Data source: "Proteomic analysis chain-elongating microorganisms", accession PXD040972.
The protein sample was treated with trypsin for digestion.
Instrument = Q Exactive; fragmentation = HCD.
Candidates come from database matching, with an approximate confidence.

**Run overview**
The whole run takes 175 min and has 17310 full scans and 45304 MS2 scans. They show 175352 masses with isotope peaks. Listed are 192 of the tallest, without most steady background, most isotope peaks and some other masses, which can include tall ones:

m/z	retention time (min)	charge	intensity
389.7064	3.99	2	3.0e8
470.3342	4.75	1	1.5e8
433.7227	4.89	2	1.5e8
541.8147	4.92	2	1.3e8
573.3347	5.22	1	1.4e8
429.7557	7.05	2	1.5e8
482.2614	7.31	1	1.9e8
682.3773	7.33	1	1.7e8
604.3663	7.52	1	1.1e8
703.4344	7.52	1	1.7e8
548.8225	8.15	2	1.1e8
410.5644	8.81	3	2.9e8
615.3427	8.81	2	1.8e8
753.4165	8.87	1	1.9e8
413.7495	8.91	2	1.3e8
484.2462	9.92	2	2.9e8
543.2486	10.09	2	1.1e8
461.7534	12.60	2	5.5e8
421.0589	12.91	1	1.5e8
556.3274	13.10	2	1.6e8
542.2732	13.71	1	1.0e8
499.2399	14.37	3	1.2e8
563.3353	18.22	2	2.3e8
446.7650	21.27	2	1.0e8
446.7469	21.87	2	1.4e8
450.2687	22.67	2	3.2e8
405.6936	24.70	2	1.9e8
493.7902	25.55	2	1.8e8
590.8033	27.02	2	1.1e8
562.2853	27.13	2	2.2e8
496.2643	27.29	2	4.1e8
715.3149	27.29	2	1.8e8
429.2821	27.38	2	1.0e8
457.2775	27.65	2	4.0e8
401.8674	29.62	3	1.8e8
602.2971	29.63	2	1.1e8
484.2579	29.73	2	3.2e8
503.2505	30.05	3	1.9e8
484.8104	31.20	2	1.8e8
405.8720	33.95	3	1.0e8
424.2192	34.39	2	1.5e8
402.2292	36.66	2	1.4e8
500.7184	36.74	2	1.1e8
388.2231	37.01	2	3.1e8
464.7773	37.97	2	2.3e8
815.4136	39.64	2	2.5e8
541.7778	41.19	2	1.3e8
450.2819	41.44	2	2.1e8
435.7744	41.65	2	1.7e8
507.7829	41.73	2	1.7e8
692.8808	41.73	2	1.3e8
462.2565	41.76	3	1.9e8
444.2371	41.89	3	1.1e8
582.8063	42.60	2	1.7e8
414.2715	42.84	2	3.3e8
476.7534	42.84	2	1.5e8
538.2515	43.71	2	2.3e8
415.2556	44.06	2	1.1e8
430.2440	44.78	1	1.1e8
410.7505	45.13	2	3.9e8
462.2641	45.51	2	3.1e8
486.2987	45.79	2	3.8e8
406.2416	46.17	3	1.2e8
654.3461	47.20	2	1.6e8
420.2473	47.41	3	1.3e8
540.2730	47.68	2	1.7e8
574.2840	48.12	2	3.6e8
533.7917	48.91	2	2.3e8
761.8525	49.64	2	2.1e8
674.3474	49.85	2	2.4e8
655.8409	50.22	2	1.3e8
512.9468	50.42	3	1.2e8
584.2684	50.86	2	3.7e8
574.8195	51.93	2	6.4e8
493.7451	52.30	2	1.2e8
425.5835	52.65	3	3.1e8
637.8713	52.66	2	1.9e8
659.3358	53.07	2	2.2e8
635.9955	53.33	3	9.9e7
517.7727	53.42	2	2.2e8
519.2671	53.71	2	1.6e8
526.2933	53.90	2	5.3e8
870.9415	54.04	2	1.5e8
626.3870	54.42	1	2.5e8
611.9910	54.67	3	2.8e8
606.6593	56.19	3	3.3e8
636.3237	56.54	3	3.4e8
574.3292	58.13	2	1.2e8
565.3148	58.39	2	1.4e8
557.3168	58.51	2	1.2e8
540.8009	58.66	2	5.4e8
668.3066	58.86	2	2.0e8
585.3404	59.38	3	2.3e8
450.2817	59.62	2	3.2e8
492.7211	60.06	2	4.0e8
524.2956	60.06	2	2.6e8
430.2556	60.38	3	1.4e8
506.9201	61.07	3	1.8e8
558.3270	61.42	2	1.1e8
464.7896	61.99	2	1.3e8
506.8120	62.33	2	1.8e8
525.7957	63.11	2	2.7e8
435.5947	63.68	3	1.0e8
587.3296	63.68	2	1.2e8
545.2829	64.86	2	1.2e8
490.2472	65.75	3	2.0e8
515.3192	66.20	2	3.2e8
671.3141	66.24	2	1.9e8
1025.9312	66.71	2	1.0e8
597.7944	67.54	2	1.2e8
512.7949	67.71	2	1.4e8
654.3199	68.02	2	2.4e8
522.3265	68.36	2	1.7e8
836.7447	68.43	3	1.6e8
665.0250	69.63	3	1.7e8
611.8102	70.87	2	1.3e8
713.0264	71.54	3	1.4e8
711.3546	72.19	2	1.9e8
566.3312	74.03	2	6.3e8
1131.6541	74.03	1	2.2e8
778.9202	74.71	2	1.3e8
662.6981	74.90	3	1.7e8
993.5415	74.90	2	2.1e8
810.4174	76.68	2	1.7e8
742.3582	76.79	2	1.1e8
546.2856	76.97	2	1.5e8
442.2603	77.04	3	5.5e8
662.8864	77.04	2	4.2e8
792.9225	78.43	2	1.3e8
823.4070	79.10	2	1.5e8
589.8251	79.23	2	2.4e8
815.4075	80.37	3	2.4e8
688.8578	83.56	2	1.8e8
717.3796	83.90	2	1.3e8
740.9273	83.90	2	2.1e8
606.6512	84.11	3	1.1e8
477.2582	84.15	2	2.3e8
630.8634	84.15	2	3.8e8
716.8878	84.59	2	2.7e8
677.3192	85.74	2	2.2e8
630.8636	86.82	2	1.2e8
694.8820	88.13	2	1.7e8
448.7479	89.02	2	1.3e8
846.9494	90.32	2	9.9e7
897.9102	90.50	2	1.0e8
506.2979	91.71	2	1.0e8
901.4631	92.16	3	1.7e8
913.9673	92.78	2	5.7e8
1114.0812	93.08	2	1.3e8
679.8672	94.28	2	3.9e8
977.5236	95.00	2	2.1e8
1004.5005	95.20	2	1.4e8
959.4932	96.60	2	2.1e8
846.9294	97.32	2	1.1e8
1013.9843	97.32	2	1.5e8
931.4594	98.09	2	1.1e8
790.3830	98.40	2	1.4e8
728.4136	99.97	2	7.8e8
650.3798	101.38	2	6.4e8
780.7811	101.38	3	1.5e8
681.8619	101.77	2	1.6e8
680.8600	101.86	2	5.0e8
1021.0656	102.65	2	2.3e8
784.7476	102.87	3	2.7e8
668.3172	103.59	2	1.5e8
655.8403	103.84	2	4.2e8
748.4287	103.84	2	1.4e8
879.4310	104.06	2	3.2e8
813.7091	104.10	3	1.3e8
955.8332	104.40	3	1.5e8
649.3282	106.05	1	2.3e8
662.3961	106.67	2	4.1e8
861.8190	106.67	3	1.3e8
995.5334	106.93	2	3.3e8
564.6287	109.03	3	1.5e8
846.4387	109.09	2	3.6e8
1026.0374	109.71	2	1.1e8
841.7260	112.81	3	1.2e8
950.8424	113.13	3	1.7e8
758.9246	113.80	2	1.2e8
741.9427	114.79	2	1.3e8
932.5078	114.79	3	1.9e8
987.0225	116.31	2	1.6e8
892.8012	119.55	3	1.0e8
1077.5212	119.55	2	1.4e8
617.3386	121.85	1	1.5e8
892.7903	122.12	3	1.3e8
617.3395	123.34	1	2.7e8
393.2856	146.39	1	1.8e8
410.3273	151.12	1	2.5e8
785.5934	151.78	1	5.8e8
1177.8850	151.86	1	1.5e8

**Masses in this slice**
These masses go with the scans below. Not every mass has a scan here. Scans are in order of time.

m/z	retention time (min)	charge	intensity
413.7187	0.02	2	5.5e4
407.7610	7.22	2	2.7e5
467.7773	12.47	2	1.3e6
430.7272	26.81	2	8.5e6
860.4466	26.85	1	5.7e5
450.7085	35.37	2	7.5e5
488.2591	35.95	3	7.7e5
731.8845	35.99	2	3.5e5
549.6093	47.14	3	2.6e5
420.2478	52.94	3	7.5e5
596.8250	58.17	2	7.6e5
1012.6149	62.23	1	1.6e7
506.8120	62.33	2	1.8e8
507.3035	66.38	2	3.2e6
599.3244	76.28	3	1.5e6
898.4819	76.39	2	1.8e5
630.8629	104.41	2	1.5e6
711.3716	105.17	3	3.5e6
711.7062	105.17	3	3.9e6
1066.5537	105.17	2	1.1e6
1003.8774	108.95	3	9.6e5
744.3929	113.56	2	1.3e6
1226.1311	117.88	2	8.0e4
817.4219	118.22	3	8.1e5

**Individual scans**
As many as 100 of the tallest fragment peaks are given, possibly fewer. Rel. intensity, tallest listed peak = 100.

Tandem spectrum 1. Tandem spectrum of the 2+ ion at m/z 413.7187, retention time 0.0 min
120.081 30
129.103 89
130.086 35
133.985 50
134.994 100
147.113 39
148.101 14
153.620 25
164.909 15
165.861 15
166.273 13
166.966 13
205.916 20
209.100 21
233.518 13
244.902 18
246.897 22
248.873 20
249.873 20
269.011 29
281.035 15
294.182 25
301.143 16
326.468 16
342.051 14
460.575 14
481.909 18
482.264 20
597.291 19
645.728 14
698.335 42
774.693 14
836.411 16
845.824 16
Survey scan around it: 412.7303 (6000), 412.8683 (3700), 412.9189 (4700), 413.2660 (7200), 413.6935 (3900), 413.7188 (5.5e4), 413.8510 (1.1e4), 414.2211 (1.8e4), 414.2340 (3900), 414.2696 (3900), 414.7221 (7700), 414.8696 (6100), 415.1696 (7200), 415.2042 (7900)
Labelled peaks: 147.113 y1 +K | 294.182 y2 +F | 482.264 y4 +TS | 597.291 y5 +D | 698.335 y6 +T | 129.103 y1-H2O | 130.086 y1-NH3 | 120.081 imm F
Putative peptide: KTDTSFK
Certainty: secure

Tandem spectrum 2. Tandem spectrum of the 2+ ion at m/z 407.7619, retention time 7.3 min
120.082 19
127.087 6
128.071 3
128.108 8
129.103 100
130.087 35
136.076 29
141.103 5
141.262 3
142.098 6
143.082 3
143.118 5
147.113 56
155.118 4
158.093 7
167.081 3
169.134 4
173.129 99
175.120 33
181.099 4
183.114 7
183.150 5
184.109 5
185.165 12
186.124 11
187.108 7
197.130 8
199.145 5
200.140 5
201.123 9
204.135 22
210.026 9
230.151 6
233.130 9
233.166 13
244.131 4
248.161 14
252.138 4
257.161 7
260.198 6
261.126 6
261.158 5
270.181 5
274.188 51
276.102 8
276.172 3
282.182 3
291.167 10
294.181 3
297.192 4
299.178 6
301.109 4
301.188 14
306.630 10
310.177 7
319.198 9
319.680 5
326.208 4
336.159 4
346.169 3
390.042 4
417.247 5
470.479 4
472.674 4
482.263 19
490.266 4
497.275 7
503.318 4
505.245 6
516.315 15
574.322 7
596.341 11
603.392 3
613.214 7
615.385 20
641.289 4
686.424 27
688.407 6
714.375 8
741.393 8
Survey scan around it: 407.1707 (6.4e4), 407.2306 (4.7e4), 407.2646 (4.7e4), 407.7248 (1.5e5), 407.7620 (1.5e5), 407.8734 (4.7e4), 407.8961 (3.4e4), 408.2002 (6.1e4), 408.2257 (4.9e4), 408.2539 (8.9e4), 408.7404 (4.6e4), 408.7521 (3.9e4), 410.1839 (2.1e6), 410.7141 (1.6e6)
Labelled peaks: 175.120 y1 +R | 417.247 y3 +LE | 516.315 y4 +V | 615.385 y5 +V | 686.424 y6 +A | 200.140 b2 +KA | 158.093 y1-NH3 | 183.114 b2-NH3 | 282.182 b3-NH3
Putative peptide: KAVVLER
Certainty: probable

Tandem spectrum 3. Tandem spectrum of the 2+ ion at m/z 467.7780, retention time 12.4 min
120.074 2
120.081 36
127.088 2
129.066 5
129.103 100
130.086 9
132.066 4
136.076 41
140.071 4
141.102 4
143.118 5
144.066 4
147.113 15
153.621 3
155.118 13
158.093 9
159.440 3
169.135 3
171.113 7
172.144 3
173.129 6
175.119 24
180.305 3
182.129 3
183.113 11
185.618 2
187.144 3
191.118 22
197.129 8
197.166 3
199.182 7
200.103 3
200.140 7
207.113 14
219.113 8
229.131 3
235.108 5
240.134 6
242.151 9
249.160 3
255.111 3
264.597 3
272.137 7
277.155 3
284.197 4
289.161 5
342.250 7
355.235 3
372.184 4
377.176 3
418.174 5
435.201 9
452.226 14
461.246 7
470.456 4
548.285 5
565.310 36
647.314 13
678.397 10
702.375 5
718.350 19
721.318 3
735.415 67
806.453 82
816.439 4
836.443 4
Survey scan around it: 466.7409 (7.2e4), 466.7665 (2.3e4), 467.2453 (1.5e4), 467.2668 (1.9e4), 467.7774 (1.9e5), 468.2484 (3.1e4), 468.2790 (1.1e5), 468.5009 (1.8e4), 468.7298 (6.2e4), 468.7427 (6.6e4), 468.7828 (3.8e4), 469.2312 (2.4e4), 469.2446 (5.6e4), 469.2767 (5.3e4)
Labelled peaks: 175.119 y1 +R | 289.161 y2 +N | 452.226 y3 +Y | 565.310 y4 +I | 678.397 y5 +I | 735.415 y6 +G | 806.453 y7 +A | 200.140 b2 +KA | 158.093 y1-NH3 | 272.137 y2-NH3 | 435.201 y3-NH3 | 548.285 y4-NH3 | 182.129 b2-H2O | 183.113 b2-NH3 | 240.134 b3-NH3 | 172.144 a2 | 129.066 internal AG | 143.118 internal GI-CO | 171.113 internal GI | 242.151 internal AGI | 249.160 internal IY-CO | 277.155 internal IY | 284.197 internal GII | 355.235 internal AGII | 136.076 imm Y
Putative peptide: KAGIIYNR
Certainty: secure

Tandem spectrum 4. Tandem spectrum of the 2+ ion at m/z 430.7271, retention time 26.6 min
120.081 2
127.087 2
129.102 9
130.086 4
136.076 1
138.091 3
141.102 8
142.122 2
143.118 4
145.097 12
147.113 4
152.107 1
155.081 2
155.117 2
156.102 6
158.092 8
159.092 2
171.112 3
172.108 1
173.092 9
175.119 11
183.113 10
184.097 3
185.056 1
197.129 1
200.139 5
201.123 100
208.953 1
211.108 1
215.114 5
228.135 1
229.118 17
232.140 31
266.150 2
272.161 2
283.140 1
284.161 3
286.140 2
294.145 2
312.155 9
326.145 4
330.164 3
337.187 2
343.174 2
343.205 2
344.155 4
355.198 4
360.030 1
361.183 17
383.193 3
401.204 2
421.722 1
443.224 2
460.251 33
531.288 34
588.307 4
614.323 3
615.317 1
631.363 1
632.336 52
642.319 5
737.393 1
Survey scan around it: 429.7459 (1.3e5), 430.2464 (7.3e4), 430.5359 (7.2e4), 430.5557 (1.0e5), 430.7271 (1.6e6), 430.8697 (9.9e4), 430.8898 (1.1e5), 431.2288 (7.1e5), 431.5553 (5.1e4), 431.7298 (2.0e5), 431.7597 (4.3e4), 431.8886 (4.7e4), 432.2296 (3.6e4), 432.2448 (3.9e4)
Labelled peaks: 175.119 y1 +R | 232.140 y2 +G | 361.183 y3 +E | 460.251 y4 +V | 531.288 y5 +A | 266.150 y5²⁺ | 632.336 y6 +T | 229.118 b2 +DL | 330.164 b3 +T | 401.204 b4 +A | 158.092 y1-NH3 | 215.114 y2-NH3 | 343.174 y3-H2O | 344.155 y3-NH3 | 443.224 y4-NH3 | 614.323 y6-H2O | 211.108 b2-H2O | 312.155 b3-H2O | 383.193 b4-H2O | 201.123 a2 | 421.722 prec-H2O²⁺ | 143.118 internal AV-CO | 145.097 internal TA-CO | 155.081 internal TA-H2O | 171.112 internal AV | 173.092 internal TA | 272.161 internal TAV | 286.140 internal VEG
Putative peptide: DLTAVEGR
Certainty: secure

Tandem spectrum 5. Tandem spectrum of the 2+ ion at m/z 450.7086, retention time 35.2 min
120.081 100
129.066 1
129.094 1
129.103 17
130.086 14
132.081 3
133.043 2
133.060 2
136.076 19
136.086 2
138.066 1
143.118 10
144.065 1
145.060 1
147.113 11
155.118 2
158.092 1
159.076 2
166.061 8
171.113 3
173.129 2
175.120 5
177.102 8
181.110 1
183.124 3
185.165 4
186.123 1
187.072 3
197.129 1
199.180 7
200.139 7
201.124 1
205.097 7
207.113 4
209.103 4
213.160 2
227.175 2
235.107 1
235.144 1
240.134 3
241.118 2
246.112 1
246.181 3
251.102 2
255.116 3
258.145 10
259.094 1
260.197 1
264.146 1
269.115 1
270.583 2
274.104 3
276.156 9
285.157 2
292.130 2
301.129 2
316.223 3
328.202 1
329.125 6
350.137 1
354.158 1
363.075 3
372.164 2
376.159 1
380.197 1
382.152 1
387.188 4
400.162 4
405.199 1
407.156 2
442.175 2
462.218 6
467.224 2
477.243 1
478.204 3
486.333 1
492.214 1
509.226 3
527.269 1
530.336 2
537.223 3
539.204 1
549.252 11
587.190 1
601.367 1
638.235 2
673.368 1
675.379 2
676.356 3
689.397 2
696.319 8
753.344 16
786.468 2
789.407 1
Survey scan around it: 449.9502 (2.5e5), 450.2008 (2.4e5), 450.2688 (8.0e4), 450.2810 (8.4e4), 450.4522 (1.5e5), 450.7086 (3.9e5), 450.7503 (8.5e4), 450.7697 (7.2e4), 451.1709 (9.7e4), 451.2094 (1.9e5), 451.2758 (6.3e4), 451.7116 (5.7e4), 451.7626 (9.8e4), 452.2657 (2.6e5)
Labelled peaks: 147.113 y1 +K | 276.156 y2 +E | 405.199 y3 +E | 462.218 y4 +G | 549.252 y5 +S | 696.319 y6 +F | 753.344 y7 +G | 205.097 b2 +FG | 129.103 y1-H2O | 130.086 y1-NH3 | 258.145 y2-H2O | 387.188 y3-H2O | 478.204 b5-H2O | 177.102 a2 | 145.060 internal SG | 159.076 internal GE-CO | 187.072 internal GE | 207.113 internal FS-CO | 235.107 internal FS | 259.094 internal EE | 274.104 internal SGE | 292.130 internal GFS | 120.081 imm F
Putative peptide: FGFSGEEK
Certainty: secure

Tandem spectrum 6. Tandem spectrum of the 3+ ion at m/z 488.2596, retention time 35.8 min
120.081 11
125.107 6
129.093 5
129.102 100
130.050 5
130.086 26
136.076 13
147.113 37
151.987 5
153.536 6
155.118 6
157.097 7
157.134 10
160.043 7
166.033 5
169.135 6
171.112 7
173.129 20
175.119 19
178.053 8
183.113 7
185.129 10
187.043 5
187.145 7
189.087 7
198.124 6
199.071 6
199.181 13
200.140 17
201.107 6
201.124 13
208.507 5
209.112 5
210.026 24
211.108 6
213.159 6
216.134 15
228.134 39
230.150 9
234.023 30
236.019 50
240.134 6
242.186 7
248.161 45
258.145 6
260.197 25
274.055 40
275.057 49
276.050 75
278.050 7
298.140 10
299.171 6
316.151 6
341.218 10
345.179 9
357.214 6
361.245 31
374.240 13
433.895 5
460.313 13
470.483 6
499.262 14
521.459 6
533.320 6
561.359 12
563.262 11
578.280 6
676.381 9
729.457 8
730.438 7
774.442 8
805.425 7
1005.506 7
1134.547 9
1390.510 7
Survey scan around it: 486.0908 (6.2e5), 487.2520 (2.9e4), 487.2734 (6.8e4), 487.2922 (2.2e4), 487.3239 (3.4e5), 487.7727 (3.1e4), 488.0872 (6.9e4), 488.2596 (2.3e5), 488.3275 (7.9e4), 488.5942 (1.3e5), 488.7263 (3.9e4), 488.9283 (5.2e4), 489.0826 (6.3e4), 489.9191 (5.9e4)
Labelled peaks: 147.113 y1 +K | 248.161 y2 +T | 361.245 y3 +I | 460.313 y4 +V | 561.359 y5 +T | 676.381 y6 +D | 805.425 y7 +E | 1005.506 y9 +EA | 1134.547 y10 +E | 201.124 b2 +LS | 129.102 y1-H2O | 130.086 y1-NH3 | 230.150 y2-H2O | 183.113 b2-H2O | 173.129 a2 | 298.140 internal DTV-H2O | 316.151 internal DTV | 345.179 internal SKE
Putative peptide: LSKEEAEDTVITK
Certainty: secure

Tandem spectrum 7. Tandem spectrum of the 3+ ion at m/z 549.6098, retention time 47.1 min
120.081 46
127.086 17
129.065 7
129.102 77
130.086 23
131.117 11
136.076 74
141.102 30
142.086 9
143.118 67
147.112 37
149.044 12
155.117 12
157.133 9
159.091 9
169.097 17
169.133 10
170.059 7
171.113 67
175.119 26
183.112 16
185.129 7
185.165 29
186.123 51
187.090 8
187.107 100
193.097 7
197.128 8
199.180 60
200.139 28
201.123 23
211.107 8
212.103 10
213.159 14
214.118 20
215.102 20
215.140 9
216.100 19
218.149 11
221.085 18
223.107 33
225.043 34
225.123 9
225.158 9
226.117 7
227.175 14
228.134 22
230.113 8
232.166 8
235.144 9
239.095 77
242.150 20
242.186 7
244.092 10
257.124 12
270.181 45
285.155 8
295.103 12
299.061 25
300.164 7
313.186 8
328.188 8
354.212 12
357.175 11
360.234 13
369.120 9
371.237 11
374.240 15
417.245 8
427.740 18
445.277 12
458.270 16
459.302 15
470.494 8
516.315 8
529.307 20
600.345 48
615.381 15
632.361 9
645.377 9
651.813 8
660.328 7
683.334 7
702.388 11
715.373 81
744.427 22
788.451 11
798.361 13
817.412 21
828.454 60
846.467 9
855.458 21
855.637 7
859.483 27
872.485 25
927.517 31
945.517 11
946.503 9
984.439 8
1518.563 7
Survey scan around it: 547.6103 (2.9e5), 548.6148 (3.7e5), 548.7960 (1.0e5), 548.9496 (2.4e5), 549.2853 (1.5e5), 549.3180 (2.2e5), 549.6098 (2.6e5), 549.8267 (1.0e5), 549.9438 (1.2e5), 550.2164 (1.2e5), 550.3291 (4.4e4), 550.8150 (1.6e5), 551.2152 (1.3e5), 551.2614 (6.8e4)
Labelled peaks: 175.119 y1 +R | 360.234 y3 +GK | 459.302 y4 +V | 702.388 y6 +NE | 817.412 y7 +D | 945.517 y8 +K | 660.328 y11²⁺ +NEM | 215.102 b2 +DV | 328.188 b3 +L | 651.813 y11-NH3²⁺ | 187.107 a2
Putative peptide: DVLNEMKDNEVGKR
Certainty: probable

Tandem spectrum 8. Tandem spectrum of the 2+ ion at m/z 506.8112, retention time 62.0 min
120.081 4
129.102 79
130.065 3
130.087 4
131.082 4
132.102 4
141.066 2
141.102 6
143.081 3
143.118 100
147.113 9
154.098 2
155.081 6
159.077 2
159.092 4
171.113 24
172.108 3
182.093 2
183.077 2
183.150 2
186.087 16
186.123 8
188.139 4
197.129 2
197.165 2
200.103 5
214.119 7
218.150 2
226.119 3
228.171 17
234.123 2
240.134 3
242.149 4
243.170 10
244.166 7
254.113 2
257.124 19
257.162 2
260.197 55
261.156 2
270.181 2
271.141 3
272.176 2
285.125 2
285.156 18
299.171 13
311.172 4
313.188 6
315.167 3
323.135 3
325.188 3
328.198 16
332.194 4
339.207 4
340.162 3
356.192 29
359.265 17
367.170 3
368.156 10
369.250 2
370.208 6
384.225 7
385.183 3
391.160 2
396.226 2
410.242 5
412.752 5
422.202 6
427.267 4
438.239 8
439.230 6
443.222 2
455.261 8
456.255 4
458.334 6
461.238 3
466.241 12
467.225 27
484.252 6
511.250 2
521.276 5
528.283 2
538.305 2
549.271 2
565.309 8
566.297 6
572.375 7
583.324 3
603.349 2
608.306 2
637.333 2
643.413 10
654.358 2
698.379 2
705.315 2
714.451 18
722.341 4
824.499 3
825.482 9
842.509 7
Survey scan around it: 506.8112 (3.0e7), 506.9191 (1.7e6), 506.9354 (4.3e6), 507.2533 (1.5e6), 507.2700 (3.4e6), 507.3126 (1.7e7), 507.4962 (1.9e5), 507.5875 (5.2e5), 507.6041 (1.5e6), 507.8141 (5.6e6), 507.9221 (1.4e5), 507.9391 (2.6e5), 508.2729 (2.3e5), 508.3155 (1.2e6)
Labelled peaks: 132.102 y1 +L | 260.197 y2 +K | 359.265 y3 +V | 458.334 y4 +V | 572.375 y5 +N | 643.413 y6 +A | 714.451 y7 +A | 842.509 y8 +Q | 171.113 b2 +GL | 299.171 b3 +Q | 370.208 b4 +A | 654.358 b7 +ANV | 243.170 y2-NH3 | 825.482 y8-NH3 | 637.333 b7-NH3 | 143.118 a2 | 257.124 internal AAN | 271.141 internal QAA | 285.156 internal ANV | 313.188 internal LQA | 356.192 internal AANV | 384.225 internal LQAA | 385.183 internal QAAN
Putative peptide: GLQAANVVKL
Certainty: secure

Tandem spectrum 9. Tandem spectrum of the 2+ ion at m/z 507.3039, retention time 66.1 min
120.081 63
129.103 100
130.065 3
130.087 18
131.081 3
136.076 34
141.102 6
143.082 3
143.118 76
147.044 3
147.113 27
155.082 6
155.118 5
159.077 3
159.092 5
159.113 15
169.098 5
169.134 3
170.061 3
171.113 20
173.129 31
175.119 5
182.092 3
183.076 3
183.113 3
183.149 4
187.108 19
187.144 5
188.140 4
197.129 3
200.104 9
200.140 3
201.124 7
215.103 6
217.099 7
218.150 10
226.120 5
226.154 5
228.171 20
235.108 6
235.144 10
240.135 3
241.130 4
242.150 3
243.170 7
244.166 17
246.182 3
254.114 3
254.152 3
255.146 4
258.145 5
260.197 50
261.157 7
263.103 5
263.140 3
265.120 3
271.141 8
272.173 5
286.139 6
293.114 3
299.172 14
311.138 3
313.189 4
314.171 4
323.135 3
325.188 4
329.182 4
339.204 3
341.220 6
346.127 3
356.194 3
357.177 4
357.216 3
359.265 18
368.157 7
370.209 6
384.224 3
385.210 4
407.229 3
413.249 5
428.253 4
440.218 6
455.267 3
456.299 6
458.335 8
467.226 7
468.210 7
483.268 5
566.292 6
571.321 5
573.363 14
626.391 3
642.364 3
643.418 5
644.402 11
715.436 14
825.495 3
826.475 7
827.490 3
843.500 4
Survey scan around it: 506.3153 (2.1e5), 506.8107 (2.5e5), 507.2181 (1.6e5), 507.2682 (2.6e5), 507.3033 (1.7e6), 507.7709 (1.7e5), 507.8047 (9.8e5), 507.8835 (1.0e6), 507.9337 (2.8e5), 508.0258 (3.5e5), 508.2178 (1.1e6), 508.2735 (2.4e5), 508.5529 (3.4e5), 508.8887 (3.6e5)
Compared with scan 8, the neutral mass is about 0.99 Da heavier. Shared peaks include that scan's b2, b3, b4, y2, y3 and y4. Shifted by that mass: scan 8's y5 to 573.363, y6 to 644.402, y7 to 715.436, y8 to 843.500.
Labelled peaks: 260.197 y2 +KL | 359.265 y3 +V | 458.335 y4 +V | 573.363 y5 +N[+0.9840] | 644.402 y6 +A | 715.436 y7 +A | 843.500 y8 +Q | 171.113 b2 +GL | 299.172 b3 +Q | 370.209 b4 +A | 243.170 y2-NH3 | 826.475 y8-NH3 | 143.118 a2 | 271.141 internal QAA | 286.139 internal AN[+0.9840]V | 313.189 internal LQA | 314.171 internal N[+0.9840]VV | 357.177 internal AAN[+0.9840]V | 384.224 internal LQAA | 385.210 internal AN[+0.9840]VV
Putative peptide: GLQAAN[+0.9840]VVKL
Certainty: secure

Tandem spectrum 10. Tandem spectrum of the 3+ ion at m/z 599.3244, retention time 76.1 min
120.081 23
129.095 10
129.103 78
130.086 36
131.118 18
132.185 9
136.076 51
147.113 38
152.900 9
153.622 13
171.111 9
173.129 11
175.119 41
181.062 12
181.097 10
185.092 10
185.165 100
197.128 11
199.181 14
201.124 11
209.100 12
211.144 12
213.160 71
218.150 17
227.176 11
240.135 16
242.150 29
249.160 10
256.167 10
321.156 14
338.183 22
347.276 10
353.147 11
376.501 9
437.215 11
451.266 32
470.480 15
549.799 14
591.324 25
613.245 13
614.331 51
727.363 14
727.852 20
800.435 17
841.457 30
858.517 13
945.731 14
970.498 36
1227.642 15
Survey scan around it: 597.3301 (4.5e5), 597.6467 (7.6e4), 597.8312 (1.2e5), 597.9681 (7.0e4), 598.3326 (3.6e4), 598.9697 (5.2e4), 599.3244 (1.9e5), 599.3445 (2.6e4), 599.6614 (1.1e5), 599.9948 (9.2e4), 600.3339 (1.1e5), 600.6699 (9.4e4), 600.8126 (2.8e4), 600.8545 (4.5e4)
Labelled peaks: 175.119 y1 +R | 338.183 y2 +Y | 451.266 y3 +I | 614.331 y4 +Y | 841.457 y6 +NL | 970.498 y7 +E | 549.799 y8²⁺ +K | 1227.642 y9 +E | 213.160 b2 +VL | 321.156 y2-NH3 | 185.165 a2 | 199.181 internal LI-CO | 227.176 internal LI | 242.150 internal IQ | 136.076 imm Y
Putative peptide: VLIQDEKENLYIYR
Certainty: secure

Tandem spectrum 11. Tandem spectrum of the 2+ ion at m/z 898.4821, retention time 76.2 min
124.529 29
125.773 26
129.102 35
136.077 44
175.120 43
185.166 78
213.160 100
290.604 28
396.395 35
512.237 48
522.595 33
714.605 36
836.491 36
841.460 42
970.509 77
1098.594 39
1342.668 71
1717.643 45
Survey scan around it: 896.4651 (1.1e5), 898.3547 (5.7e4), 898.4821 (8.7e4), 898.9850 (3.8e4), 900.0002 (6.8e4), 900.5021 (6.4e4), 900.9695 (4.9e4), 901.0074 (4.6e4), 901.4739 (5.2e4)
Same neutral mass as scan 10, at another charge and at about the same time. Shared peaks include scan 10's b2, y1, y6 and y7.
Labelled peaks: 175.120 y1 +R | 841.460 y6 | 970.509 y7 +E | 1098.594 y8 +K | 1342.668 y10 +DE | 213.160 b2 +VL | 185.166 a2 | 136.077 imm Y
Putative peptide: VLIQDEKENLYIYR
Certainty: probable

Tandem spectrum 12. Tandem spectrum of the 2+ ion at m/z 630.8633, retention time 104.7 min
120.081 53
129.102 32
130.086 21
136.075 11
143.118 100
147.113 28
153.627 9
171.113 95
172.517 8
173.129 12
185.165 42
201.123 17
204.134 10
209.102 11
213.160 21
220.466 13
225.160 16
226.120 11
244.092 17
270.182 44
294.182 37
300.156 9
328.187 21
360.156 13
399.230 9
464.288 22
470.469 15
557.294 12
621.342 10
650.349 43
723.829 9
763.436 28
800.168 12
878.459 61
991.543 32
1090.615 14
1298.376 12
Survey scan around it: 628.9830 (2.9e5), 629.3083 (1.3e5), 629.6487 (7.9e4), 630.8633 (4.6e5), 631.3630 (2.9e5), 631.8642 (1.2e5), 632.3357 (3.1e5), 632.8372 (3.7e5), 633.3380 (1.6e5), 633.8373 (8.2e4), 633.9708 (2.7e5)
Labelled peaks: 147.113 y1 +K | 294.182 y2 +F | 464.288 y4 +GI | 650.349 y6 +GE | 763.436 y7 +I | 878.459 y8 +D | 991.543 y9 +I | 1090.615 y10 +V | 171.113 b2 +AV | 270.182 b3 +V | 129.102 y1-H2O | 130.086 y1-NH3 | 143.118 a2 | 185.165 internal VI-CO | 213.160 internal VI | 244.092 internal GEG | 300.156 internal IGE | 328.187 internal VID | 120.081 imm F
Putative peptide: AVVIDIGEGIFK
Certainty: secure

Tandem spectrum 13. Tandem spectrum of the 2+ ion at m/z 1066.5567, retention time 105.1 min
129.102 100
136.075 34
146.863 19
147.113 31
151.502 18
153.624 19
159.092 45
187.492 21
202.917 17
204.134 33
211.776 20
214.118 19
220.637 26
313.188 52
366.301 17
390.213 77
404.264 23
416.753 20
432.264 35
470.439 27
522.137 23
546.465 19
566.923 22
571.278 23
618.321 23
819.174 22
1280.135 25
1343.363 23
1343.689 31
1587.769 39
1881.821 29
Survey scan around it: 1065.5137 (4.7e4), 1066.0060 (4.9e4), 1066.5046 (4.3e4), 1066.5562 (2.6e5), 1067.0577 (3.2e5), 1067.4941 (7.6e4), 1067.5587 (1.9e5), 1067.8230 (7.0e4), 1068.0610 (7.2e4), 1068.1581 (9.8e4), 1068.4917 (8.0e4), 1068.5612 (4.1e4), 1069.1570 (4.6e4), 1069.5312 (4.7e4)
Labelled peaks: 147.113 y1 +K | 204.134 y2 +G | 390.213 y3 +W | 618.321 y5 +DI | 1343.689 y13 | 1587.769 y15 +EN[+0.9840] | 432.264 b4 | 129.102 y1-H2O | 404.264 a4 | 214.118 internal GGV | 159.092 imm W
Putative peptide: FKGVIEN[+0.9840]GGGVIENVDIWGK
Certainty: probable

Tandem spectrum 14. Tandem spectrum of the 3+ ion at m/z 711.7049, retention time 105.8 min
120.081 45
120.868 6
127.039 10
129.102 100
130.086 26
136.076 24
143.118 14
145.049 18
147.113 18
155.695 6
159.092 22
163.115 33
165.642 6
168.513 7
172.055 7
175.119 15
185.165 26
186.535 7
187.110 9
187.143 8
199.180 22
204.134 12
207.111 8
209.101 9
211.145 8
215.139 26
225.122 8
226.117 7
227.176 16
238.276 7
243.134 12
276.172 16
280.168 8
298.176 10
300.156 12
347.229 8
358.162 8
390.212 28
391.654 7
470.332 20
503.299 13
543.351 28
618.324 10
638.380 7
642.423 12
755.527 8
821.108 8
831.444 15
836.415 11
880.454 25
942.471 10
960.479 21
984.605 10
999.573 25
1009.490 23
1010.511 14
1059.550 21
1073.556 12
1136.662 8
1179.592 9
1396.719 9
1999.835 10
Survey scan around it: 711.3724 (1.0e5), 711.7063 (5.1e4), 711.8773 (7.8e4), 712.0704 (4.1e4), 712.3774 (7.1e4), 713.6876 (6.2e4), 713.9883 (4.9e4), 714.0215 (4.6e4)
Labelled peaks: 147.113 y1 +K | 204.134 y2 +G | 390.212 y3 +W | 503.299 y4 +I | 618.324 y5 +D | 831.444 y7 +NV | 1073.556 y9 +IE | 276.172 b2 +FK | 960.479 b10 | 1059.550 b11 +V | 129.102 y1-H2O | 130.086 y1-NH3 | 187.110 y2-NH3 | 942.471 b10-H2O | 358.162 internal IEN[+0.9840] | 120.081 imm F | 159.092 imm W
Putative peptide: FKGVIEN[+0.9840]GGGVIENVDIWGK via the M+1 peak
Certainty: probable

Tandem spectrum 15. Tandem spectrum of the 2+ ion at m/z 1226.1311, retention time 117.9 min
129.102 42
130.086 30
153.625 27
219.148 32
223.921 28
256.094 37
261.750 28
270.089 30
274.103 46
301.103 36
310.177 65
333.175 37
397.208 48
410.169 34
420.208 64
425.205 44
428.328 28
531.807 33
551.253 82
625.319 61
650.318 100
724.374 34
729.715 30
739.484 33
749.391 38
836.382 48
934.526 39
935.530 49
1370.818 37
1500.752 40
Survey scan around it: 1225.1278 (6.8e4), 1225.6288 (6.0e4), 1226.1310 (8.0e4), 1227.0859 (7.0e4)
Labelled peaks: 310.177 y2 +YK | 425.205 y3 +D | 625.319 y5 +SI | 934.526 y8 +PLV | 724.374 b8 | 129.102 y1-H2O | 130.086 y1-NH3 | 650.318 b7-NH3 | 397.208 internal GPLE | 935.530 y8+i
Putative peptide: AAQGPLEGILGYSEEPLVSIDYK via the M+2 peak
Certainty: uncertain

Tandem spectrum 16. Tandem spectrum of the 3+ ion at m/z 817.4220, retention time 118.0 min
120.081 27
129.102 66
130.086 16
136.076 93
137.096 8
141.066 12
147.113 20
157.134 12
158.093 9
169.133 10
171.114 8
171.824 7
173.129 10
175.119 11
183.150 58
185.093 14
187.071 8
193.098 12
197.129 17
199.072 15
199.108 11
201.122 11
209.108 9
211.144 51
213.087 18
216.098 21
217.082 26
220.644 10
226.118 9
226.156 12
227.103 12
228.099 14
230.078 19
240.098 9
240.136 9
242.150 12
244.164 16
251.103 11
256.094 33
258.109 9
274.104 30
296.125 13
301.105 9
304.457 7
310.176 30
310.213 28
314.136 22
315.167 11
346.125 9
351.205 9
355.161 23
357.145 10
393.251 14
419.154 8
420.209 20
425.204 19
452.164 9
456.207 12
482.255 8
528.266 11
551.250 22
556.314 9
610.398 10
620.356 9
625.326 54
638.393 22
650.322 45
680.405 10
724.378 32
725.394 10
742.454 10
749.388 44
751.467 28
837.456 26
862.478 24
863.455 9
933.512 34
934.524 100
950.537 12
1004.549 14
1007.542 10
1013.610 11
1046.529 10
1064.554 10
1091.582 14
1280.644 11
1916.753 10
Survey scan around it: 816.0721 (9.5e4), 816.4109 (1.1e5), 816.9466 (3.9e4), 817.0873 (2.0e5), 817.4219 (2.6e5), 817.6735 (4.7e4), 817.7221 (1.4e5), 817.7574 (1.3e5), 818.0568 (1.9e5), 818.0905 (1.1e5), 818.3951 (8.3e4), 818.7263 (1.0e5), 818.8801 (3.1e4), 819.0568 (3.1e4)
Labelled peaks: 147.113 y1 +K | 310.176 y2 +Y | 425.204 y3 +D | 625.326 y5 +SI | 724.378 y6 +V | 934.524 y8 +PL | 863.455 y15²⁺ | 837.456 b9 | 950.537 b10 +L | 1007.542 b11 +G | 129.102 y1-H2O | 130.086 y1-NH3 | 1046.529 y9-NH3 | 650.322 b7-NH3 | 933.512 b10-NH3 | 310.213 internal PLV | 346.125 internal SEE | 136.076 imm Y
Putative peptide: AAQGPLEGILGYSEEPLVSIDYK via the M+1 peak
Certainty: probable

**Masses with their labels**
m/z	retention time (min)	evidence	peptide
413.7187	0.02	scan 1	KTDTSFK
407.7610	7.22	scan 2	KAVVLER
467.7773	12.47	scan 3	KAGIIYNR
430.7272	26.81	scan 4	DLTAVEGR
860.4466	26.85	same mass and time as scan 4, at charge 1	DLTAVEGR
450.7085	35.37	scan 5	FGFSGEEK
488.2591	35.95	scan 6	LSKEEAEDTVITK
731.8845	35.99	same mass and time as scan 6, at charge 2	LSKEEAEDTVITK
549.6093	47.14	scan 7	DVLNEMKDNEVGKR
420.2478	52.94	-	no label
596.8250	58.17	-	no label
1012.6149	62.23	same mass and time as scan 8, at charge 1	GLQAANVVKL
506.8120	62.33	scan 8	GLQAANVVKL
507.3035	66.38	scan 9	GLQAAN[+0.9840]VVKL
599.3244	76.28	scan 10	VLIQDEKENLYIYR
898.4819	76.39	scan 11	VLIQDEKENLYIYR
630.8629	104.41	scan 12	AVVIDIGEGIFK
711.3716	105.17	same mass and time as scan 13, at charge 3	FKGVIEN[+0.9840]GGGVIENVDIWGK
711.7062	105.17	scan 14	FKGVIEN[+0.9840]GGGVIENVDIWGK via the M+1 peak
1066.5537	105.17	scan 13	FKGVIEN[+0.9840]GGGVIENVDIWGK
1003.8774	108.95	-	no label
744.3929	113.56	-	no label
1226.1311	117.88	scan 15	AAQGPLEGILGYSEEPLVSIDYK via the M+2 peak (uncertain)
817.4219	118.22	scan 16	AAQGPLEGILGYSEEPLVSIDYK via the M+1 peak